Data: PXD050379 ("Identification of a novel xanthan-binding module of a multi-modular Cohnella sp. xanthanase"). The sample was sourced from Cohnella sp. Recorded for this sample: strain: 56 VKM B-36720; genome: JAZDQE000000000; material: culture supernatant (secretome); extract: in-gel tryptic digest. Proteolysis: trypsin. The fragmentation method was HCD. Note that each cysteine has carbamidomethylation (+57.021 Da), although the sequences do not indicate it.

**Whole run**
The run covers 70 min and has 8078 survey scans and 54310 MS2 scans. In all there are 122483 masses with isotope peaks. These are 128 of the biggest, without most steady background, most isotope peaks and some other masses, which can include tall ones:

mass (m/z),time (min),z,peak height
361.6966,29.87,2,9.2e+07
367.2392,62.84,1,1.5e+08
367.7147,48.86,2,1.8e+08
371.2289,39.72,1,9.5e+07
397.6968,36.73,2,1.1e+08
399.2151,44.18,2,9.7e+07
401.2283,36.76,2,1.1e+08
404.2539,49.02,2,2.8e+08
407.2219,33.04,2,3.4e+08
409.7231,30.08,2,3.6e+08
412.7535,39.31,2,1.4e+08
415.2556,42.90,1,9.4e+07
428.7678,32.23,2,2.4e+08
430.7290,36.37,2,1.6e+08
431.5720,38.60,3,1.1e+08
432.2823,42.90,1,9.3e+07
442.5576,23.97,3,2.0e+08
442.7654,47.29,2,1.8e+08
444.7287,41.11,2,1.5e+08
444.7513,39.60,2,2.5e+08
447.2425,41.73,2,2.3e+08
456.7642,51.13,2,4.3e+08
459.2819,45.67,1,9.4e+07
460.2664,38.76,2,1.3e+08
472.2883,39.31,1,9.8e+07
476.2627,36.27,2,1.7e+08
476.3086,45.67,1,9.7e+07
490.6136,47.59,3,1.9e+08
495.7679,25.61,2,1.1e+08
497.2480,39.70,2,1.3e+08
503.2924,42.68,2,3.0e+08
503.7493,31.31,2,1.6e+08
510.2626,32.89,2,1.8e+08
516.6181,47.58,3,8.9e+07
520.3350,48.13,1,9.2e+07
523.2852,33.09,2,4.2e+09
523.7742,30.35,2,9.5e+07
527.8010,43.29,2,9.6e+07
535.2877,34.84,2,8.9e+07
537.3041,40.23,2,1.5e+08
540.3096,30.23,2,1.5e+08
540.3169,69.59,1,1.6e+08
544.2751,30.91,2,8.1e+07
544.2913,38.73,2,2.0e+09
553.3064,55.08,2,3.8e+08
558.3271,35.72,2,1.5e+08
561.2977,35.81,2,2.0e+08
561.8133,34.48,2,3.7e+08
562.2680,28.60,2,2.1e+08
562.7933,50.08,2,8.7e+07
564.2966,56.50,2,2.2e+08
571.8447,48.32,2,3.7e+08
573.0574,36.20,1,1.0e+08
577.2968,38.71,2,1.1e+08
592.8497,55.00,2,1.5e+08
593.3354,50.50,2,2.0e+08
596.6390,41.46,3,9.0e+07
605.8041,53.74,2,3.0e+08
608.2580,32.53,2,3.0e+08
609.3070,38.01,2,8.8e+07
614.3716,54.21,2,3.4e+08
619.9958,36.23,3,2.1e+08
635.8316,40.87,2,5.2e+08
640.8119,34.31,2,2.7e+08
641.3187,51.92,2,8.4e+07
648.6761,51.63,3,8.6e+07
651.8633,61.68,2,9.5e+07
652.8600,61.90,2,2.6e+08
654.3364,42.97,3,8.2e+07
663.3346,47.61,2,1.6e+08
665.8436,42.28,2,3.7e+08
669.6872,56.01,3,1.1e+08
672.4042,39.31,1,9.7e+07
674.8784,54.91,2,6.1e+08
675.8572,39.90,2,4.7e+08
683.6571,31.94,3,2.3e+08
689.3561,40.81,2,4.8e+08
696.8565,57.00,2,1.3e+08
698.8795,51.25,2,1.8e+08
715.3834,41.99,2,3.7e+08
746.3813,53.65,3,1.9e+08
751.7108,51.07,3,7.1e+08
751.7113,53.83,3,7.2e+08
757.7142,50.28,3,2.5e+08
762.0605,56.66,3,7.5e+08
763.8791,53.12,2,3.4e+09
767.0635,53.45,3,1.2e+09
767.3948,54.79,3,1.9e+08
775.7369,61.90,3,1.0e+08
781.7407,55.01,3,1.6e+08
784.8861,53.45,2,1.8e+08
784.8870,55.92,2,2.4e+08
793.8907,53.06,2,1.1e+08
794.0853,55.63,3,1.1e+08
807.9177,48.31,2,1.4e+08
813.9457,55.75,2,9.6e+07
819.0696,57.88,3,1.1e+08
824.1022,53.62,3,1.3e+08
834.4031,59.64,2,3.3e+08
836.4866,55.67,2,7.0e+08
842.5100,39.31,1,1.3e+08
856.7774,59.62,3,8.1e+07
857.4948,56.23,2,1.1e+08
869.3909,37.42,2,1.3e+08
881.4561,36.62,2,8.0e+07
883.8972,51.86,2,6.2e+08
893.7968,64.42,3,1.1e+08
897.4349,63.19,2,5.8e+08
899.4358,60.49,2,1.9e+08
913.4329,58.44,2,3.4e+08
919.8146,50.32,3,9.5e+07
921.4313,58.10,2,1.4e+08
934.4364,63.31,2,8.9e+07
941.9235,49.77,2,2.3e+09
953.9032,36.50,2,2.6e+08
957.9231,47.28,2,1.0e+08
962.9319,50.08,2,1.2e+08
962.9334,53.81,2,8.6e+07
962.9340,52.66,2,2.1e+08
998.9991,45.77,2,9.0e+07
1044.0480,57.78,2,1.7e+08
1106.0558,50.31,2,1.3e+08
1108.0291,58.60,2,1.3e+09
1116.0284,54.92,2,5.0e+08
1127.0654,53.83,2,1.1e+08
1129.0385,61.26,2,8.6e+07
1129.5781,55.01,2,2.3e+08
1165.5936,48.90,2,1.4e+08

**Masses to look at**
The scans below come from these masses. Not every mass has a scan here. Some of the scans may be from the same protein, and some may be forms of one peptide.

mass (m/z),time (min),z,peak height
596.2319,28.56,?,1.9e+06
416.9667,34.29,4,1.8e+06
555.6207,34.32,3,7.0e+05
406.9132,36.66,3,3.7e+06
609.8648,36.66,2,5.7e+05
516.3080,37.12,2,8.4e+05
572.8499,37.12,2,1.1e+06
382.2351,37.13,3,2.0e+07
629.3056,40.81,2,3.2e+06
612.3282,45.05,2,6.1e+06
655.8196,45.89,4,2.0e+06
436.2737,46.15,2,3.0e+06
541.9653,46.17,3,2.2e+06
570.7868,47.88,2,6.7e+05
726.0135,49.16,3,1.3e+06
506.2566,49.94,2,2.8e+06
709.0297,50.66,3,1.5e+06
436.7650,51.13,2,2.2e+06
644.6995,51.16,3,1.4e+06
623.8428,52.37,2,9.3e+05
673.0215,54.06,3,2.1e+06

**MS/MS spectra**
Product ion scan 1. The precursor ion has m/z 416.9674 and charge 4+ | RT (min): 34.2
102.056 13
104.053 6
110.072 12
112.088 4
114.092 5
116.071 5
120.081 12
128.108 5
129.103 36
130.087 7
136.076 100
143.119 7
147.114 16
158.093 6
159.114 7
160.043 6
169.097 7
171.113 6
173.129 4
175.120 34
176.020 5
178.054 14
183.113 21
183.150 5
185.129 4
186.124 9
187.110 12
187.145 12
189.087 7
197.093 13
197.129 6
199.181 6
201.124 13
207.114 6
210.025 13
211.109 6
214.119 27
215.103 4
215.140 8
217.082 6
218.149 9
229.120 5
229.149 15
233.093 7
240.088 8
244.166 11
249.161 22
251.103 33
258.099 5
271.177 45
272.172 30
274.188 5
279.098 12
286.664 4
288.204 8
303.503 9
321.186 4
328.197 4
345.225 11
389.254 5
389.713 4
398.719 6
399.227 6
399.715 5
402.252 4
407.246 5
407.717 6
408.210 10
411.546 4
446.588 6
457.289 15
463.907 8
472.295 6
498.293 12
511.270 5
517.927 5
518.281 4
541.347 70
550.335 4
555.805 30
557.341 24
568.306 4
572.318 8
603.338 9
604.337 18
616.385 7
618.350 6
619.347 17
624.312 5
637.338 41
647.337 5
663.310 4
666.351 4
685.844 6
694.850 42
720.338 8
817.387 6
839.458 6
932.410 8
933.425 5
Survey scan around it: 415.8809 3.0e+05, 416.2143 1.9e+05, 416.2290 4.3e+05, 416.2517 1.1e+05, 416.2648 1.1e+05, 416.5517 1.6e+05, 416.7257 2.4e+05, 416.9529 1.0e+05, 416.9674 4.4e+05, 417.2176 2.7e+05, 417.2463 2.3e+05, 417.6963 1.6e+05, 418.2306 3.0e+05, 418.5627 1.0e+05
Candidate: LYDYDRPGLDGKPR (secure)
Protein: Mannose-6-phosphate isomerase (KB449_19670, A0ABT6TKF0, Cohnella hashimotonis)
Annotated peaks: 112.088 [Imm-R-NH3], 136.076 [Imm-Y], 158.093 [y1-NH3], 175.120 [y1], 229.149 [y4^2], 249.161 [a2], 272.172 [y2], 286.664 [y5^2], 457.289 [y4], 498.293 [y9^2], 517.927 [y13^3], 555.805 [y10^2], 572.318 [y5], 637.338 [y11^2], 685.844 [y12-H2O^2], 694.850 [y12^2]

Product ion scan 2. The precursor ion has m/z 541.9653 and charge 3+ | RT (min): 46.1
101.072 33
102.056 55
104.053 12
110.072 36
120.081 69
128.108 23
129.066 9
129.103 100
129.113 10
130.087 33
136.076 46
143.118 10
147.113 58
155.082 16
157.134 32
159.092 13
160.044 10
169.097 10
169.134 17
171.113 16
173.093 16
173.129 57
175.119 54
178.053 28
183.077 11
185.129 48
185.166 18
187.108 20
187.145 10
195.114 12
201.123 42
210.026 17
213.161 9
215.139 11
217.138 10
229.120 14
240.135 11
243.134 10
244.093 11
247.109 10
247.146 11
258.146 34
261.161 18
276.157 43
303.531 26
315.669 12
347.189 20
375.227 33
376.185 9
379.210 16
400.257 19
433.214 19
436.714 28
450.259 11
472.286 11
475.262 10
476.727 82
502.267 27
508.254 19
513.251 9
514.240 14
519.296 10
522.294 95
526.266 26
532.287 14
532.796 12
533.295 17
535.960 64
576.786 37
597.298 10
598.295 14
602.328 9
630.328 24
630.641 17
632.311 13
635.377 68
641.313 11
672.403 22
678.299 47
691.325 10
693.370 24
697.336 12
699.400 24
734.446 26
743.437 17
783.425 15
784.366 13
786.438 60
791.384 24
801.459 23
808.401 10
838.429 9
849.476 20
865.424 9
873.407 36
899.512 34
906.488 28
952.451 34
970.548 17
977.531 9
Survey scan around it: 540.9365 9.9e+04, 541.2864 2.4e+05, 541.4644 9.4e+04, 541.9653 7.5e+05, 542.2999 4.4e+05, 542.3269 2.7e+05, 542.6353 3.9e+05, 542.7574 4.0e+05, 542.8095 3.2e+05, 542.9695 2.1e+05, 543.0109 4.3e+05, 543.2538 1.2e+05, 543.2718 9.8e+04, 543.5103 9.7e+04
Candidate: QYKVQAGDVIFVEK (secure)
Protein: Large ribosomal subunit protein bL21 (rplU, A0ABT6TDL0, Cohnella hashimotonis)
Annotated peaks: 101.072 [a1], 102.056 [Imm-E], 120.081 [Imm-F], 129.103 [y1-H2O], 130.087 [y1-NH3], 136.076 [Imm-Y], 147.113 [y1], 244.093 [int(AGD)], 258.146 [y2-H2O], 276.157 [y2], 315.669 [b5-NH3^2], 375.227 [y3], 376.185 [int(FVE)], 436.714 [b8-H2O^2], 502.267 [b4-NH3], 519.296 [b4], 522.294 [y4], 535.960 [parent-H2O^3], 630.328 [b5-NH3], 635.377 [y5], 734.446 [y6], 849.476 [y7], 873.407 [b8-NH3], 906.488 [y8], 977.531 [y9]

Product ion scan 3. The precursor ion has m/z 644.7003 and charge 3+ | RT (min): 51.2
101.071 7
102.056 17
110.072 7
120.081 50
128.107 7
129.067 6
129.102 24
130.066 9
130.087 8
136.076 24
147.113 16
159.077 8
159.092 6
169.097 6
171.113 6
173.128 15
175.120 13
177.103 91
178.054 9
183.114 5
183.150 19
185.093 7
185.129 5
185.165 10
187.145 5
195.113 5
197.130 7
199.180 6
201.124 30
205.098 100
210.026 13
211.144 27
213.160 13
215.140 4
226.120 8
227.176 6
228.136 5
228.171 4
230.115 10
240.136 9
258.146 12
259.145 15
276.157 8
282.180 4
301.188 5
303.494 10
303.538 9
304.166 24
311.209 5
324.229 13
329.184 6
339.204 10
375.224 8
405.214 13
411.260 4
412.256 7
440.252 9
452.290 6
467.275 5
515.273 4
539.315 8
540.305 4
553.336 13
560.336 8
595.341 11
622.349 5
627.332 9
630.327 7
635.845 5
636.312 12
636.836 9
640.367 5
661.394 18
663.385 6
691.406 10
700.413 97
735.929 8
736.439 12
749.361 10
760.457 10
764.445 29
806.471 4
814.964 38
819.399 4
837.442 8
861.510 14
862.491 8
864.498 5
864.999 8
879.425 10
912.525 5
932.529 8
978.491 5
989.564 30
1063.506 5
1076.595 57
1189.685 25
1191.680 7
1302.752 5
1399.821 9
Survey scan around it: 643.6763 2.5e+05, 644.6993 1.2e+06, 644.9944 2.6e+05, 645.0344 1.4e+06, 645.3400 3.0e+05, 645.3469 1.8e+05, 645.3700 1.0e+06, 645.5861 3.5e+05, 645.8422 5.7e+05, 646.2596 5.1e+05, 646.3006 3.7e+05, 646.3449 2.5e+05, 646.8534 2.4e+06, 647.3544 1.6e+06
Candidate: unidentified

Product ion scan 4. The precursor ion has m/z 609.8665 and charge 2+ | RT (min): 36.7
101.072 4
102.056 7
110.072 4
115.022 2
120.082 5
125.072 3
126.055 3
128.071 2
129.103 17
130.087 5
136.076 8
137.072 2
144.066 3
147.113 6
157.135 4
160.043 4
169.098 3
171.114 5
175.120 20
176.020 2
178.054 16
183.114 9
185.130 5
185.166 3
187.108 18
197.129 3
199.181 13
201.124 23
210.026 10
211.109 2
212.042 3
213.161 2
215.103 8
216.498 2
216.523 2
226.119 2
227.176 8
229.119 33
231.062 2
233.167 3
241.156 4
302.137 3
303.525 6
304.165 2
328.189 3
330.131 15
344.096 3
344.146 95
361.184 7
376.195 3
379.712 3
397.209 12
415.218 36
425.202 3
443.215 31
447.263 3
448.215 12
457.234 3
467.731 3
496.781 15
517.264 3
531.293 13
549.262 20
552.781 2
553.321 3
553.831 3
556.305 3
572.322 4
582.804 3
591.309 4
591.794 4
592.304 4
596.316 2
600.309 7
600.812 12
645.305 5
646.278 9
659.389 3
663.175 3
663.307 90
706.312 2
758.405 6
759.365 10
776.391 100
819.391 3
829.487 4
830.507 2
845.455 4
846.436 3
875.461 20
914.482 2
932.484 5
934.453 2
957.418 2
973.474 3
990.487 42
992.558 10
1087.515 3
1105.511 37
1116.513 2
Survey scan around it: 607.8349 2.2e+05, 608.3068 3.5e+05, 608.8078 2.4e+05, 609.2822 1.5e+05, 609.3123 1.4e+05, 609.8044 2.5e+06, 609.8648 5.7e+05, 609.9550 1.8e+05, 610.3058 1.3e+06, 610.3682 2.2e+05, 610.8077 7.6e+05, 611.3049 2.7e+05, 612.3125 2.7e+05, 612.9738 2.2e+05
Candidate: IIYGLKPGTTR (probable)
Protein: Mannose-6-phosphate isomerase (KB449_19670, A0ABT6TKF0, Cohnella hashimotonis)
Annotated peaks: 136.076 [Imm-Y], 175.120 [y1], 199.181 [a2], 227.176 [b2], 447.263 [b4], 496.781 [y9^2], 531.293 [y5], 553.321 [y10^2], 659.389 [y6], 829.487 [y8], 992.558 [y9]

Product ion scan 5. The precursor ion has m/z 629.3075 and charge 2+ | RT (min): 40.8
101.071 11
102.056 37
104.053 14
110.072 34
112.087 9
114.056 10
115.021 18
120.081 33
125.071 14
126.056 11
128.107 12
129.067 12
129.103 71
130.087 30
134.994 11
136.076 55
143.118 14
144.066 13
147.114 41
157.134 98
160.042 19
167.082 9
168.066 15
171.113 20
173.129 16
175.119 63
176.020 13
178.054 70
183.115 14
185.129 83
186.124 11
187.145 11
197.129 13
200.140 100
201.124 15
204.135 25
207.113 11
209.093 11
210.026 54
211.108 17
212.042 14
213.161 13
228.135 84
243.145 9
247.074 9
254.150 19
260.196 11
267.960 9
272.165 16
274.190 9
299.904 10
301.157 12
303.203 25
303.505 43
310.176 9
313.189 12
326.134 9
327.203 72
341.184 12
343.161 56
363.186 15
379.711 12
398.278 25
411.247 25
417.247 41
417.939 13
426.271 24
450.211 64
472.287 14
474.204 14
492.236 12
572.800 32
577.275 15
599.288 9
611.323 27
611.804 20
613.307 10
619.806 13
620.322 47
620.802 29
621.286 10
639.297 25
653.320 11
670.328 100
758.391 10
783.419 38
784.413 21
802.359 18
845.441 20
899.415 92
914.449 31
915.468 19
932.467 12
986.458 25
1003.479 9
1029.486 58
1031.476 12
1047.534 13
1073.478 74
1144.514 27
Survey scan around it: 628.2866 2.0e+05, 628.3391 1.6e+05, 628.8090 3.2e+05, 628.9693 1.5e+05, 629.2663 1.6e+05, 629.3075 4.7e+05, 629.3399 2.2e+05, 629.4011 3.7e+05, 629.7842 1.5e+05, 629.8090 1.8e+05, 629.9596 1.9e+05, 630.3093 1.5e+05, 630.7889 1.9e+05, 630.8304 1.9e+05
Candidate: LASSPYFETDK (secure)
Protein: Mannose-6-phosphate isomerase (KB449_19670, A0ABT6TKF0, Cohnella hashimotonis)
Annotated peaks: 102.056 [Imm-E], 120.081 [Imm-F], 129.103 [y1-H2O], 130.087 [y1-NH3], 136.076 [Imm-Y], 147.114 [y1], 157.134 [a2], 185.129 [b2], 254.150 [b3-H2O], 272.165 [b3], 341.184 [b4-H2O], 343.161 [int(ASSP)], 363.186 [y3], 450.211 [y7^2], 492.236 [y4], 620.802 [parent-NH3^2], 621.286 [y5-H2O], 639.297 [y5], 802.359 [y6], 899.415 [y7], 986.458 [y8], 1073.478 [y9], 1144.514 [y10]

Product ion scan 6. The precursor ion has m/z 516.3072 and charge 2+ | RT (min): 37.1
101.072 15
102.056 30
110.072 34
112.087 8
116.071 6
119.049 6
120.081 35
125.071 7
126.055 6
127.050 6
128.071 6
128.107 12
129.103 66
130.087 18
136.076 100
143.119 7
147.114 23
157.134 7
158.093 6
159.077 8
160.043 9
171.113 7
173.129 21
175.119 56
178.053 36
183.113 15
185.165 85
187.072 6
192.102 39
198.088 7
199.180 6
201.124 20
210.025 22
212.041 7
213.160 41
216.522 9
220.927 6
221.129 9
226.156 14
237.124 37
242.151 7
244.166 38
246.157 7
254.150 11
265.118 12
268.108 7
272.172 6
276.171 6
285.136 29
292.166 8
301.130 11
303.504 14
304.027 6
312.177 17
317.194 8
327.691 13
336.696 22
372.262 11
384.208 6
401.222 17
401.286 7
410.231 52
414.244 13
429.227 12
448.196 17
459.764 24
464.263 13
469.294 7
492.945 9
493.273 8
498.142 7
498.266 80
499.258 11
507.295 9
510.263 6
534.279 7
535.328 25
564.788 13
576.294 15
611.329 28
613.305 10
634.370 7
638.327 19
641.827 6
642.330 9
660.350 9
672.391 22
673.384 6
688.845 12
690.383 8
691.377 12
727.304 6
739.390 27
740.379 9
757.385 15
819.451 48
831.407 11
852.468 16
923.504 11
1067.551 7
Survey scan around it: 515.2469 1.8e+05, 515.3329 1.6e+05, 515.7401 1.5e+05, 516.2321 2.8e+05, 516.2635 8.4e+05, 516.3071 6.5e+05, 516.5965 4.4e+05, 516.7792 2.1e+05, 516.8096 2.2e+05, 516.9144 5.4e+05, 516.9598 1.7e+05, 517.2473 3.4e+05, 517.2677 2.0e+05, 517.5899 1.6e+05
Candidate: IVFHYKPK (secure)
Protein: Large ribosomal subunit protein bL21 (rplU, A0ABT6TDL0, Cohnella hashimotonis)
Annotated peaks: 110.072 [Imm-H], 120.081 [Imm-F], 129.103 [y1-H2O], 130.087 [y1-NH3], 136.076 [Imm-Y], 147.114 [y1], 185.165 [a2], 213.160 [b2], 226.156 [y2-H2O], 244.166 [y2], 336.696 [y5^2], 372.262 [y3], 410.231 [y6^2], 429.227 [int(HYK)], 448.196 [int(FHY)], 459.764 [y7^2], 507.295 [parent-H2O^2], 535.328 [y4], 576.294 [int(FHYK)], 660.350 [b5], 672.391 [y5], 819.451 [y6]

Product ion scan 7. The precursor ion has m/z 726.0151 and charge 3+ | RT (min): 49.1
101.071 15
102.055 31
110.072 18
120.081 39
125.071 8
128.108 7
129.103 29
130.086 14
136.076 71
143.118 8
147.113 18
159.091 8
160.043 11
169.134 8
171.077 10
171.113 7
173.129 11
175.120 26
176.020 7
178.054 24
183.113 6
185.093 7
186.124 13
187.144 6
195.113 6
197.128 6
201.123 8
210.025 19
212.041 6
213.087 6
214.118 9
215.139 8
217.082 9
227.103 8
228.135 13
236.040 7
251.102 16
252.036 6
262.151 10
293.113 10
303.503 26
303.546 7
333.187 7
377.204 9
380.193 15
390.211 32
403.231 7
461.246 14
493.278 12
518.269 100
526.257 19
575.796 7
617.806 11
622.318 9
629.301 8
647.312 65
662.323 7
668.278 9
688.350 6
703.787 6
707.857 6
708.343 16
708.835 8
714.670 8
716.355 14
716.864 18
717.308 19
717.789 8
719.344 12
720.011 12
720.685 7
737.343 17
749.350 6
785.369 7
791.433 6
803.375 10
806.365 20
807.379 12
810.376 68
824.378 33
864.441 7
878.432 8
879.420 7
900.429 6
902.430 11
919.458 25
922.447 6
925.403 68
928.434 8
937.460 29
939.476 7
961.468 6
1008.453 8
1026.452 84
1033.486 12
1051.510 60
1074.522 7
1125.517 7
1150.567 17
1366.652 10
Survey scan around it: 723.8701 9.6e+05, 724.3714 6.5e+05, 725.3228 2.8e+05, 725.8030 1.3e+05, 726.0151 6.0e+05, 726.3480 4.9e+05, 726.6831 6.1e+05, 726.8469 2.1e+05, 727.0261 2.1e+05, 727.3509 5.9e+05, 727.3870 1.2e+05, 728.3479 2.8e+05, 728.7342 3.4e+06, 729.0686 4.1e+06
Candidate: ELHIEDSLNVTDYEGAGASR (secure)
Protein: Mannose-6-phosphate isomerase (KB449_19670, A0ABT6TKF0, Cohnella hashimotonis)
Annotated peaks: 102.055 [a1], 110.072 [Imm-H], 136.076 [Imm-Y], 173.129 [int(SL-CO)], 175.120 [y1], 183.113 [int(SL-H2O)], 186.124 [int(NV-CO)], 201.123 [int(SL)], 214.118 [int(NV)], 215.139 [a2], 217.082 [int(TD)], 228.135 [int(LN)], 262.151 [y2], 293.113 [int(YE)], 333.187 [y3], 380.193 [b3], 390.211 [y4], 461.246 [y5], 493.278 [b4], 518.269 [y6], 526.257 [b9^2], 575.796 [b10^2], 617.806 [b11-NH3^2], 622.318 [b5], 629.301 [y7-H2O], 647.312 [y7], 719.344 [b6-H2O], 720.011 [parent-H2O^3], 737.343 [b6], 806.365 [b7-H2O], 810.376 [y8], 824.378 [b7], 919.458 [b8-H2O], 925.403 [y9], 937.460 [b8], 1026.452 [y10], 1033.486 [b9-H2O], 1051.510 [b9], 1125.517 [y11], 1150.567 [b10], 1366.652 [b12]

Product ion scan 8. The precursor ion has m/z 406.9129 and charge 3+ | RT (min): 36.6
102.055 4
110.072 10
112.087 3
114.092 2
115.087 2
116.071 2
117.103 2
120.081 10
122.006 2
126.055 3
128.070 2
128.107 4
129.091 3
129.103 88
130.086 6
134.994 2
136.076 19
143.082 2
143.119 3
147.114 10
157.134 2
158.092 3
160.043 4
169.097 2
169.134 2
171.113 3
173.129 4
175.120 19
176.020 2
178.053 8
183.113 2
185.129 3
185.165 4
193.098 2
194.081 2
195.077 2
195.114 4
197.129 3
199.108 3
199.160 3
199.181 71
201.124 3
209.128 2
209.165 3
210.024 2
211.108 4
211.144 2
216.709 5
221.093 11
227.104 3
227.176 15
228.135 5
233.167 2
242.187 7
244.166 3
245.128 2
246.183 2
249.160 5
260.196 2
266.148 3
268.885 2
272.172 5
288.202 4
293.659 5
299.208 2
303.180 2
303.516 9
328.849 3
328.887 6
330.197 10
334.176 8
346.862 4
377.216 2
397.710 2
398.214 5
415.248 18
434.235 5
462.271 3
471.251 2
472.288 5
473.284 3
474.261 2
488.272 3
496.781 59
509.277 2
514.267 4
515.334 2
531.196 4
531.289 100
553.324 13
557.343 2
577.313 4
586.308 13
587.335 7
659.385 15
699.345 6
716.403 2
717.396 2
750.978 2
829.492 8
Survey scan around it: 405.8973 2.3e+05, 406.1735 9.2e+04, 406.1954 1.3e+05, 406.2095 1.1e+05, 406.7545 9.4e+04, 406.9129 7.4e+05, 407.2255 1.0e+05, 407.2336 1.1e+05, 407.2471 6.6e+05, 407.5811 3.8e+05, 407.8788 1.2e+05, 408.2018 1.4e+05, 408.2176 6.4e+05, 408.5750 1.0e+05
The same neutral mass as scan 4, at another charge and at about the same time. Shared peaks include that scan's b2, y1, y5, y6, y8, y9^2 and y10^2.
Candidate: IIYGLKPGTTR (secure)
Protein: Mannose-6-phosphate isomerase (KB449_19670, A0ABT6TKF0, Cohnella hashimotonis)
Annotated peaks: 112.087 [Imm-R-NH3], 136.076 [Imm-Y], 143.119 [int(GL-CO)], 158.092 [y1-NH3], 171.113 [int(GL)], 175.120 [y1], 193.098 [int(YG-CO)], 199.181 [a2], 209.165 [b2-H2O], 221.093 [int(YG)], 227.176 [b2], 242.187 [int(LK)], 266.148 [y5^2], 299.208 [int(GLK)], 330.197 [y6^2], 334.176 [int(IYG)], 377.216 [y3], 415.248 [y8^2], 434.235 [y4], 462.271 [int(YGLK)], 472.288 [b9^2], 488.272 [y9-NH3^2], 496.781 [y9^2], 514.267 [y5-NH3], 531.289 [y5], 553.324 [y10^2], 659.385 [y6], 829.492 [y8]

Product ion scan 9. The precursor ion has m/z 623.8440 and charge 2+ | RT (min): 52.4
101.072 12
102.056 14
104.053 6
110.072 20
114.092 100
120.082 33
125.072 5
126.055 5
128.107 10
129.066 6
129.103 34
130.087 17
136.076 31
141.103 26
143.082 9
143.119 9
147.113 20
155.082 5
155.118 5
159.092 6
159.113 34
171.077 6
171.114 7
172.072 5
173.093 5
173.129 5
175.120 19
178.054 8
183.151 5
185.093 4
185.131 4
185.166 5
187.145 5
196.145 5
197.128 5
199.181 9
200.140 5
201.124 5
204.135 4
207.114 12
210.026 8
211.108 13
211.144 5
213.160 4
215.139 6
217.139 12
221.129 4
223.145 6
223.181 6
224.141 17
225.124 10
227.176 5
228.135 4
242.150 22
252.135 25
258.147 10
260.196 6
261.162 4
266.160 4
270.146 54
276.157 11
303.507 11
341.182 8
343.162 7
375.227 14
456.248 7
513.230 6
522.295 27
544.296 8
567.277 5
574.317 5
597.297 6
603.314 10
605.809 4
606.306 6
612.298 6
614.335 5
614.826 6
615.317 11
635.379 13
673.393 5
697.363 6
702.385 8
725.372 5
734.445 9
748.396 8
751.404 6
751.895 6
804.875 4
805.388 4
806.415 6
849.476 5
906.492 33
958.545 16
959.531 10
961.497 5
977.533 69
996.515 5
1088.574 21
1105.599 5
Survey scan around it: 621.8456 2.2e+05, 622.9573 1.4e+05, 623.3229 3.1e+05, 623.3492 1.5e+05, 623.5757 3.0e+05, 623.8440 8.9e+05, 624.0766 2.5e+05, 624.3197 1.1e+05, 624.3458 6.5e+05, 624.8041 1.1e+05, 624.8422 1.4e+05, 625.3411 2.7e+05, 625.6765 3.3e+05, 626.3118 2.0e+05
Compared with scan 2, the neutral mass is about 377.20 Da lighter. Shared peaks include that scan's y2, y3, y4, y5, y6, y7, y8 and y9.
Candidate: [Acetyl]-VQAGDVIFVEK (probable)
Protein: Large ribosomal subunit protein bL21 (rplU, A0ABT6TDL0, Cohnella hashimotonis)
Annotated peaks: 101.072 [Imm-Q], 102.056 [Imm-E], 114.092 [a1], 120.082 [Imm-F], 129.066 [int(AG)], 129.103 [y1-H2O], 130.087 [y1-NH3], 147.113 [y1], 185.166 [int(VI-CO)], 213.160 [int(VI)], 242.150 [a2], 252.135 [b2-H2O], 258.147 [y2-H2O], 261.162 [int(IF)], 270.146 [b2], 276.157 [y2], 341.182 [b3], 343.162 [int(AGDV)], 375.227 [y3], 513.230 [b5], 522.295 [y4], 544.296 [y10-H2O^2], 612.298 [b6], 614.826 [parent-H2O^2], 615.317 [parent-NH3^2], 635.379 [y5], 734.445 [y6], 849.476 [y7], 906.492 [y8], 959.531 [y9-H2O], 977.533 [y9], 1088.574 [y10-NH3], 1105.599 [y10]

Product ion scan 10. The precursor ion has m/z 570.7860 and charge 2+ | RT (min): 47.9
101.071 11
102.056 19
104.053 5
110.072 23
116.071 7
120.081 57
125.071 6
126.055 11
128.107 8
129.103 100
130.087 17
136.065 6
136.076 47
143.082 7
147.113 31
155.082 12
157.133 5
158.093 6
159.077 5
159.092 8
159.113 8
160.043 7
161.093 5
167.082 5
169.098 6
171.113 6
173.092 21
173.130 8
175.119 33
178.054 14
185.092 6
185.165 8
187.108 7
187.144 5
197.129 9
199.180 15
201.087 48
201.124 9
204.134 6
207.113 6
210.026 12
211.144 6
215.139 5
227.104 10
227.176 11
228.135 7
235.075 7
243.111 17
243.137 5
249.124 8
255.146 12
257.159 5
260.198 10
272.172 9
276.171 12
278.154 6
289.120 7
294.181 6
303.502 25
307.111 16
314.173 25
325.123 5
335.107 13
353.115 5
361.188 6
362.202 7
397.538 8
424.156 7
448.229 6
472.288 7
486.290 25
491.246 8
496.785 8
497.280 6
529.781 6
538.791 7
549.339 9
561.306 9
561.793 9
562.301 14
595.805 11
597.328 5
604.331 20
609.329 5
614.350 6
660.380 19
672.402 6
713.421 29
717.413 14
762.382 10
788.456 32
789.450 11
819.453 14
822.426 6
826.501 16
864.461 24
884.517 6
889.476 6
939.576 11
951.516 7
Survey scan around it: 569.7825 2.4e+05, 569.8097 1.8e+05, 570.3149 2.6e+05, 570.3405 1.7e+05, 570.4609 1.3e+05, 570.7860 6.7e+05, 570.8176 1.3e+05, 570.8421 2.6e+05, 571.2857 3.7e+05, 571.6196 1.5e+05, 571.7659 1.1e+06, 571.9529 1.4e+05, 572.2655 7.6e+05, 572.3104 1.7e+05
Candidate: [Acetyl]-M[Oxidation]YAIIETGGK (secure)
Protein: Large ribosomal subunit protein bL21 (rplU, A0ABT6TDL0, Cohnella hashimotonis)
Annotated peaks: 102.056 [Imm-E], 104.053 [Imm-M], 129.103 [y1-H2O], 130.087 [y1-NH3], 136.076 [Imm-Y], 147.113 [y1], 187.108 [y2-NH3], 204.134 [y2], 289.120 [b2-CH4SO], 325.123 [a2], 335.107 [b2-H2O], 353.115 [b2], 362.202 [y4], 424.156 [b3], 491.246 [y5], 604.331 [y6], 717.413 [y7], 788.456 [y8], 951.516 [y9]

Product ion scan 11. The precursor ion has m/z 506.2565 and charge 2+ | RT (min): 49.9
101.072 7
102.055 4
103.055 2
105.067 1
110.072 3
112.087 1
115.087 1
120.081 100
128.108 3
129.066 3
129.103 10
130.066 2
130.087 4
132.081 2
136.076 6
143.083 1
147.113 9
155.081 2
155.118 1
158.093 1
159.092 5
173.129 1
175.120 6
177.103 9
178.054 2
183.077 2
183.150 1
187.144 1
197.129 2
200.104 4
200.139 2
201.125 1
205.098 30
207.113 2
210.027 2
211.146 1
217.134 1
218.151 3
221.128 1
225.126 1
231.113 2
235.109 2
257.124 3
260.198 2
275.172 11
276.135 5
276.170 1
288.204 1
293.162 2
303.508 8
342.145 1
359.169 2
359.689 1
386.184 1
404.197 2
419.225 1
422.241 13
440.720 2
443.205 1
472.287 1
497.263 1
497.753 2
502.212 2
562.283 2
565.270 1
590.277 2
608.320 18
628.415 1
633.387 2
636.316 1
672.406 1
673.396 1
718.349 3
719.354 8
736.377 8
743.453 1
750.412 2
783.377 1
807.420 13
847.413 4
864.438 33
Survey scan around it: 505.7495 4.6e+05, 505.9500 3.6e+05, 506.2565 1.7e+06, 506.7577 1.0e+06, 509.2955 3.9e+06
Candidate: FGAQWFGAK (secure)
Protein: Mannose-6-phosphate isomerase (KB449_19670, A0ABT6TKF0, Cohnella hashimotonis)
Annotated peaks: 101.072 [Imm-Q], 120.081 [Imm-F], 129.066 [int(GA)], 129.103 [y1-H2O], 130.087 [y1-NH3], 147.113 [y1], 159.092 [Imm-W], 177.103 [a2], 200.104 [int(AQ)], 200.139 [y2-H2O], 201.125 [y2-NH3], 205.098 [b2], 218.151 [y2], 257.124 [int(GAQ)], 275.172 [y3], 276.135 [b3], 386.184 [b4-H2O], 404.197 [b4], 422.241 [y4], 443.205 [int(GAQW)], 562.283 [a5], 590.277 [b5], 608.320 [y5], 719.354 [y6-NH3], 736.377 [y6], 807.420 [y7], 847.413 [y8-NH3], 864.438 [y8]

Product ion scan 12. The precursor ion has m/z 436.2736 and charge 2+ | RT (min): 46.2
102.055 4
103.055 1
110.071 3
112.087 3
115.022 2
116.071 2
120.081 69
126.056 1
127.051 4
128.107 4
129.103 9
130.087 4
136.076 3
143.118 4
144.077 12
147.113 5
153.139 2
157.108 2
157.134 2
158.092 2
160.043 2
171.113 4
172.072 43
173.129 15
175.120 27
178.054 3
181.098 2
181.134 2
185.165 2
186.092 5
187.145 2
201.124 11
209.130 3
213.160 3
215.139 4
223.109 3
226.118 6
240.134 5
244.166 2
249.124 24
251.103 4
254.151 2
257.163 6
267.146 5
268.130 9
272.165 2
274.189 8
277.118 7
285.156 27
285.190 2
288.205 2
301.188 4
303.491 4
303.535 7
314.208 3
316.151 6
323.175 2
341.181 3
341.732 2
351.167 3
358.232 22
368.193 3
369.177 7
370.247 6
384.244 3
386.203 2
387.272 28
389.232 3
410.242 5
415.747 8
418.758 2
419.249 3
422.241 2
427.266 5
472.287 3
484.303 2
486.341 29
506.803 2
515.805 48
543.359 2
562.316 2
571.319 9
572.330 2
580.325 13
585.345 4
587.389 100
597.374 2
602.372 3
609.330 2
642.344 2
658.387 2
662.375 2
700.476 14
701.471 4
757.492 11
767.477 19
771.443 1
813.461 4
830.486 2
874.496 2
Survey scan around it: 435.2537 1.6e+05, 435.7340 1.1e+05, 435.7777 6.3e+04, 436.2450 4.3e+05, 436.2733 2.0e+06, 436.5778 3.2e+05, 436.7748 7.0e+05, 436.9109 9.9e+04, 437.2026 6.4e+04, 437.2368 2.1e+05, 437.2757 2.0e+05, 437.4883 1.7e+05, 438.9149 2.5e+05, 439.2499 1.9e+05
Candidate: NGLTVLVR (secure)
Protein: Uncharacterized protein (KB449_35510, A0ABT6TWW5, Cohnella hashimotonis)
Annotated peaks: 112.087 [Imm-R-NH3], 143.118 [int(GL-CO)], 144.077 [a2], 157.108 [y1-H2O], 158.092 [y1-NH3], 171.113 [int(GL)], 172.072 [b2], 173.129 [int(TV-CO)], 175.120 [y1], 185.165 [int(VL-CO)], 187.145 [int(LT-CO)], 201.124 [int(TV)], 213.160 [int(VL)], 215.139 [int(LT)], 257.163 [a3], 267.146 [b3-H2O], 268.130 [b3-NH3], 274.189 [y2], 285.156 [b3], 285.190 [y5-H2O^2], 314.208 [int(LTV)], 341.732 [y6-H2O^2], 368.193 [b4-H2O], 369.177 [b4-NH3], 370.247 [y3-NH3], 386.203 [b4], 387.272 [y3], 427.266 [parent-H2O^2], 486.341 [y4], 587.389 [y5], 700.476 [y6], 757.492 [y7]

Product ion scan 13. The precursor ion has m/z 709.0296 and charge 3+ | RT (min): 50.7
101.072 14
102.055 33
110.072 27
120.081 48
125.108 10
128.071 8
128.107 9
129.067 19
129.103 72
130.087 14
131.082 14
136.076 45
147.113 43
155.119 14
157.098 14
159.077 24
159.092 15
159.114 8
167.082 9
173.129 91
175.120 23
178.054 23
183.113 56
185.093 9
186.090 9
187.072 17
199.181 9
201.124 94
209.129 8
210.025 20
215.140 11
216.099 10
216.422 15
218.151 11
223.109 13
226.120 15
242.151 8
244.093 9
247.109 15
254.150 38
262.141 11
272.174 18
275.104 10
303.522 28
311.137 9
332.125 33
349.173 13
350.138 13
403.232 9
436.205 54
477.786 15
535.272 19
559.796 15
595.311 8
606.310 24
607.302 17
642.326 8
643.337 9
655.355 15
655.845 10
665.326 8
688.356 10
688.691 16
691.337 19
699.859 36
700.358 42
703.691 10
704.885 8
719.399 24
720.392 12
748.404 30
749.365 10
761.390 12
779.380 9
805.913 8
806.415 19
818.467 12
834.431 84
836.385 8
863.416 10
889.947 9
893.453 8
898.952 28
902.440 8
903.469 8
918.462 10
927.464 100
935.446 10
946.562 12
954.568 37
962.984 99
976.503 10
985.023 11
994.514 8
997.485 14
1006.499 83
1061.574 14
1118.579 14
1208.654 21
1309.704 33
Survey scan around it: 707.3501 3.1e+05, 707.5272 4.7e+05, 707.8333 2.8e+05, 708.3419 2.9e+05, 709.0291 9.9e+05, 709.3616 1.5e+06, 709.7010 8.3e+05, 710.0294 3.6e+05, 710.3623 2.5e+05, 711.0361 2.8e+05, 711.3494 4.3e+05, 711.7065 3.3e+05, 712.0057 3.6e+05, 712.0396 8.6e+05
Candidate: LSAGEGDSVTFDKVLAVSSDK (secure)
Protein: Large ribosomal subunit protein bL21 (rplU, A0ABT6TDL0, Cohnella hashimotonis)
Annotated peaks: 101.072 [int(AG-CO)], 102.055 [Imm-E], 120.081 [Imm-F], 129.067 [int(AG)], 129.103 [y1-H2O], 130.087 [y1-NH3], 131.082 [int(SA-CO)], 147.113 [y1], 159.077 [int(SA)], 173.129 [a2], 183.113 [b2-H2O], 187.072 [int(GE)], 201.124 [b2], 216.099 [int(SAG)], 244.093 [int(GEG)], 254.150 [b3-H2O], 262.141 [y2], 349.173 [y3], 436.205 [y4], 535.272 [y5], 606.310 [y6], 642.326 [y19^3], 655.355 [y12^2], 704.885 [y13^2], 719.399 [y7], 748.404 [y14^2], 805.913 [y15^2], 818.467 [y8], 834.431 [y16^2], 889.947 [y17-H2O^2], 898.952 [y17^2], 918.462 [y18-H2O^2], 927.464 [y18^2], 946.562 [y9], 962.984 [y19^2], 997.485 [y20-H2O^2], 1006.499 [y20^2], 1061.574 [y10], 1208.654 [y11], 1309.704 [y12]

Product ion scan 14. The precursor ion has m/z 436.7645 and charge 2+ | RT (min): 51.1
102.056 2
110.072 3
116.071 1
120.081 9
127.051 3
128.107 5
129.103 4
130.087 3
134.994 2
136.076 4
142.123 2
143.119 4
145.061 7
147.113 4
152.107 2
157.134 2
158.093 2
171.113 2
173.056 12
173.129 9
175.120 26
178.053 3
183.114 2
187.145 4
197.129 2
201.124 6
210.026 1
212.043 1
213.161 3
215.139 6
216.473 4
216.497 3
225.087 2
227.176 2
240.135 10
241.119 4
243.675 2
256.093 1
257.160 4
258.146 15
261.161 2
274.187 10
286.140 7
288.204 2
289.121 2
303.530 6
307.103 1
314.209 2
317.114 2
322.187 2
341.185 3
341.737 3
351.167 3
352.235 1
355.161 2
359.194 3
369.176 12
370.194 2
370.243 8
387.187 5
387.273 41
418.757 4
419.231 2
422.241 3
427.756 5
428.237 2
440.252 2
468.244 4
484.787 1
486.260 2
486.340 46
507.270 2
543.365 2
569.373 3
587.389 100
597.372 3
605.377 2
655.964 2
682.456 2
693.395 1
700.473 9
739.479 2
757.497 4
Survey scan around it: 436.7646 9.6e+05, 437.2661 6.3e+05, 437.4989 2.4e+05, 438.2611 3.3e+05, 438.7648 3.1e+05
Compared with scan 12, the neutral mass is about 0.98 Da heavier. The peaks in common include that scan's y1, y2, y3, y4, y5, y6 and y7. Shifted by that mass: scan 12's b2 to 173.056, b3 to 286.140, b4 to 387.187.
Candidate: N[Deamidated]GLTVLVR (secure)
Protein: Uncharacterized protein (KB449_35510, A0ABT6TWW5, Cohnella hashimotonis)
Annotated peaks: 143.119 [int(GL-CO)], 145.061 [a2], 158.093 [y1-NH3], 171.113 [int(GL)], 173.056 [b2], 173.129 [int(TV-CO)], 175.120 [y1], 183.114 [int(TV-H2O)], 187.145 [int(LT-CO)], 197.129 [int(LT-H2O)], 201.124 [int(TV)], 213.161 [int(VL)], 215.139 [int(LT)], 243.675 [y4^2], 257.160 [y2-NH3], 258.146 [a3], 274.187 [y2], 286.140 [b3], 314.209 [int(LTV)], 341.737 [y6-H2O^2], 359.194 [a4], 369.176 [b4-H2O], 370.243 [y3-NH3], 387.187 [b4], 387.273 [y3], 427.756 [parent-H2O^2], 468.244 [b5-H2O], 486.260 [b5], 486.340 [y4], 569.373 [y5-H2O], 587.389 [y5], 700.473 [y6], 739.479 [y7-H2O], 757.497 [y7]

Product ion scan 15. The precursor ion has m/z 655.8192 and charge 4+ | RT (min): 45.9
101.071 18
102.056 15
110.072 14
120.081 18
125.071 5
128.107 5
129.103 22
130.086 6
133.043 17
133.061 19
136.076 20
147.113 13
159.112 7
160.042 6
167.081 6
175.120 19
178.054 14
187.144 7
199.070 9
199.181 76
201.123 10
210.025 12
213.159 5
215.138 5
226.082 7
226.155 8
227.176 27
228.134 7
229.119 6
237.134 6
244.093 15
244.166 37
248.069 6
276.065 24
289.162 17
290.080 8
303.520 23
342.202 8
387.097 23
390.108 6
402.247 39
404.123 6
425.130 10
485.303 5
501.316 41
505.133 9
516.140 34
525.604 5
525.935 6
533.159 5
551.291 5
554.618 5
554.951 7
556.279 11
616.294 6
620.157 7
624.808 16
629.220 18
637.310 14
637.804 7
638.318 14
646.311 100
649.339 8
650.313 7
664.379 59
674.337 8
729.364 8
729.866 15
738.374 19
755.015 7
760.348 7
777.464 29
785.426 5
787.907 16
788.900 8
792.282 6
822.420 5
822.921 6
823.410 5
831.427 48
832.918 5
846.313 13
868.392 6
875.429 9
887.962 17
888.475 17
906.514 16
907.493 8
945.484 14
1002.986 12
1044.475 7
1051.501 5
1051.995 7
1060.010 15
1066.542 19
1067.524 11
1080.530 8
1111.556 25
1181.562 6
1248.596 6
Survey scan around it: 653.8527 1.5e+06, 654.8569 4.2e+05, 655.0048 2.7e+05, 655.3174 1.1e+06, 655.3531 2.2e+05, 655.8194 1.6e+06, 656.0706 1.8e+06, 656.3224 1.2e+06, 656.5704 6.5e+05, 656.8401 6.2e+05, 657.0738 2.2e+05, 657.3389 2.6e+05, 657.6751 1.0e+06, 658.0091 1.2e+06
Candidate: LLDCNDDLSVQVHPNDHYAGLPK (secure)
Protein: Mannose-6-phosphate isomerase (KB449_19670, A0ABT6TKF0, Cohnella hashimotonis)
Annotated peaks: 101.071 [Imm-Q], 110.072 [Imm-H], 129.103 [y1-H2O], 130.086 [y1-NH3], 133.043 [Imm-C(cam)], 136.076 [Imm-Y], 147.113 [y1], 199.181 [a2], 226.155 [y2-H2O], 227.176 [b2], 244.166 [y2], 342.202 [b3], 390.108 [int(DCN)], 485.303 [y5], 505.133 [int(DCND)], 525.604 [y14^3], 525.935 [y14^3 M+1], 554.618 [y15^3], 554.951 [y15^3 M+1], 556.279 [y10^2], 616.294 [y11-NH3^2], 624.808 [y11^2], 674.337 [y12^2], 729.364 [y13-H2O^2], 729.866 [y13-NH3^2], 738.374 [y13^2], 760.348 [y20^3], 785.426 [y7], 787.907 [y14^2], 822.420 [y15-H2O^2], 822.921 [y15-NH3^2], 831.427 [y15^2], 846.313 [b7], 887.962 [y16^2], 945.484 [y17^2], 1002.986 [y18^2], 1051.501 [y19-NH3^2], 1051.995 [y19-NH3^2 M+1], 1060.010 [y19^2], 1111.556 [y10], 1248.596 [y11]

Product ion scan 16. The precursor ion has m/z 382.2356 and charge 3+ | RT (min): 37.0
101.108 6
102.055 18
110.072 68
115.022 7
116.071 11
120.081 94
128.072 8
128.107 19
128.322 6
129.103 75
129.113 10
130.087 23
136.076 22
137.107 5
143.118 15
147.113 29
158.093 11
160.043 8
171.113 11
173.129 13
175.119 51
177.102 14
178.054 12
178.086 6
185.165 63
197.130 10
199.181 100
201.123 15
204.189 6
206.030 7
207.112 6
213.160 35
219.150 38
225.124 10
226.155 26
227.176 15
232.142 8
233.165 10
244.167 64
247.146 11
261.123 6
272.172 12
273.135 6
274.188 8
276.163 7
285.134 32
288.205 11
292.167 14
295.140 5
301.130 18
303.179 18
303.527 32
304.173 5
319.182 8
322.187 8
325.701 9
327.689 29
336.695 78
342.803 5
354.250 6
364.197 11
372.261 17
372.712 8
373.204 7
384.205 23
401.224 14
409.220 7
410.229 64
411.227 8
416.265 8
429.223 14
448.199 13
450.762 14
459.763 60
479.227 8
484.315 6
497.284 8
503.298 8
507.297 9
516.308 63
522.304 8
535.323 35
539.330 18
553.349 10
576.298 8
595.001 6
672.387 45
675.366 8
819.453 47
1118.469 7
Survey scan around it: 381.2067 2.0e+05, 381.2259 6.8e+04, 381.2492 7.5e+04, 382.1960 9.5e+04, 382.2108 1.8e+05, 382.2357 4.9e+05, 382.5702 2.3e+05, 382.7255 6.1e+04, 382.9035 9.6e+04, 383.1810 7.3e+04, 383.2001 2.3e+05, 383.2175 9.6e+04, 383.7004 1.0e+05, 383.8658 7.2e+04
Against scan 6, the neutral mass is about 113.09 Da heavier. The two peak together, so the shorter may have broken off the longer in the ion source. Recurring here: that scan's y2, y3, y4, y5, y5^2, y6, y6^2 and y7^2.
Candidate: IIVFHYKPK (secure)
Protein: Large ribosomal subunit protein bL21 (rplU, A0ABT6TDL0, Cohnella hashimotonis)
Annotated peaks: 101.108 [Imm-K], 110.072 [Imm-H], 120.081 [Imm-F], 129.103 [y1-H2O], 130.087 [y1-NH3], 136.076 [Imm-Y], 147.113 [y1], 185.165 [int(IV-CO)], 199.181 [a2], 213.160 [int(IV)], 219.150 [int(VF-CO)], 226.155 [y2-H2O], 227.176 [b2], 244.167 [y2], 247.146 [int(VF)], 273.135 [int(HY-CO)], 285.134 [int(FH)], 292.167 [int(YK)], 301.130 [int(HY)], 336.695 [y5^2], 354.250 [y3-H2O], 372.261 [y3], 384.205 [int(VFH)], 410.229 [y6^2], 429.223 [int(HYK)], 448.199 [int(FHY)], 459.763 [y7^2], 497.284 [int(IVFH)], 516.308 [y8^2], 535.323 [y4], 672.387 [y5], 819.453 [y6]

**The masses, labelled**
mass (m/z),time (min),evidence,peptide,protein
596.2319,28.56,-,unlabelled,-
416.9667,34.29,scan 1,LYDYDRPGLDGKPR,Mannose-6-phosphate isomerase (A0ABT6TKF0)
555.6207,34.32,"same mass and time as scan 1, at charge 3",LYDYDRPGLDGKPR,Mannose-6-phosphate isomerase (A0ABT6TKF0)
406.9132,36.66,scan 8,IIYGLKPGTTR,Mannose-6-phosphate isomerase (A0ABT6TKF0)
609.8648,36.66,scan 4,IIYGLKPGTTR,Mannose-6-phosphate isomerase (A0ABT6TKF0)
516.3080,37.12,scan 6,IVFHYKPK,rplU
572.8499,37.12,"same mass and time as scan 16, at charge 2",IIVFHYKPK,rplU
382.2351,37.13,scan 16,IIVFHYKPK,rplU
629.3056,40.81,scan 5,LASSPYFETDK,Mannose-6-phosphate isomerase (A0ABT6TKF0)
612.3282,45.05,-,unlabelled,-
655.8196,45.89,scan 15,LLDCNDDLSVQVHPNDHYAGLPK,Mannose-6-phosphate isomerase (A0ABT6TKF0)
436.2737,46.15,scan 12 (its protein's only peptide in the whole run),NGLTVLVR,Uncharacterized protein (A0ABT6TWW5) (rests on one peptide)
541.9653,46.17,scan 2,QYKVQAGDVIFVEK,rplU
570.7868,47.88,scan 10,[Acetyl]-M[Oxidation]YAIIETGGK,rplU
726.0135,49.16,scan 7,ELHIEDSLNVTDYEGAGASR,Mannose-6-phosphate isomerase (A0ABT6TKF0)
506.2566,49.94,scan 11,FGAQWFGAK,Mannose-6-phosphate isomerase (A0ABT6TKF0)
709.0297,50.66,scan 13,LSAGEGDSVTFDKVLAVSSDK,rplU
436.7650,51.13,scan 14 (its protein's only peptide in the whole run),N[Deamidated]GLTVLVR,Uncharacterized protein (A0ABT6TWW5) (rests on one peptide)
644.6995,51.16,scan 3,unlabelled,-
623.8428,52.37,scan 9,[Acetyl]-VQAGDVIFVEK,rplU
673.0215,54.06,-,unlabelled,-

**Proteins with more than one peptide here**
- Scans 1, 4, 5, 7, 8, 11 and 15: 6 peptides of Mannose-6-phosphate isomerase (KB449_19670, A0ABT6TKF0, Cohnella hashimotonis). These scans cover residues 71-79, 94-116, 136-146, 202-235 and 249-259 of its 325 residues.
- Scans 2, 6, 9, 10, 13 and 16: 6 peptides of Large ribosomal subunit protein bL21 (rplU, A0ABT6TDL0, Cohnella hashimotonis). These scans cover residues 1-45 and 72-80 of its 103 residues.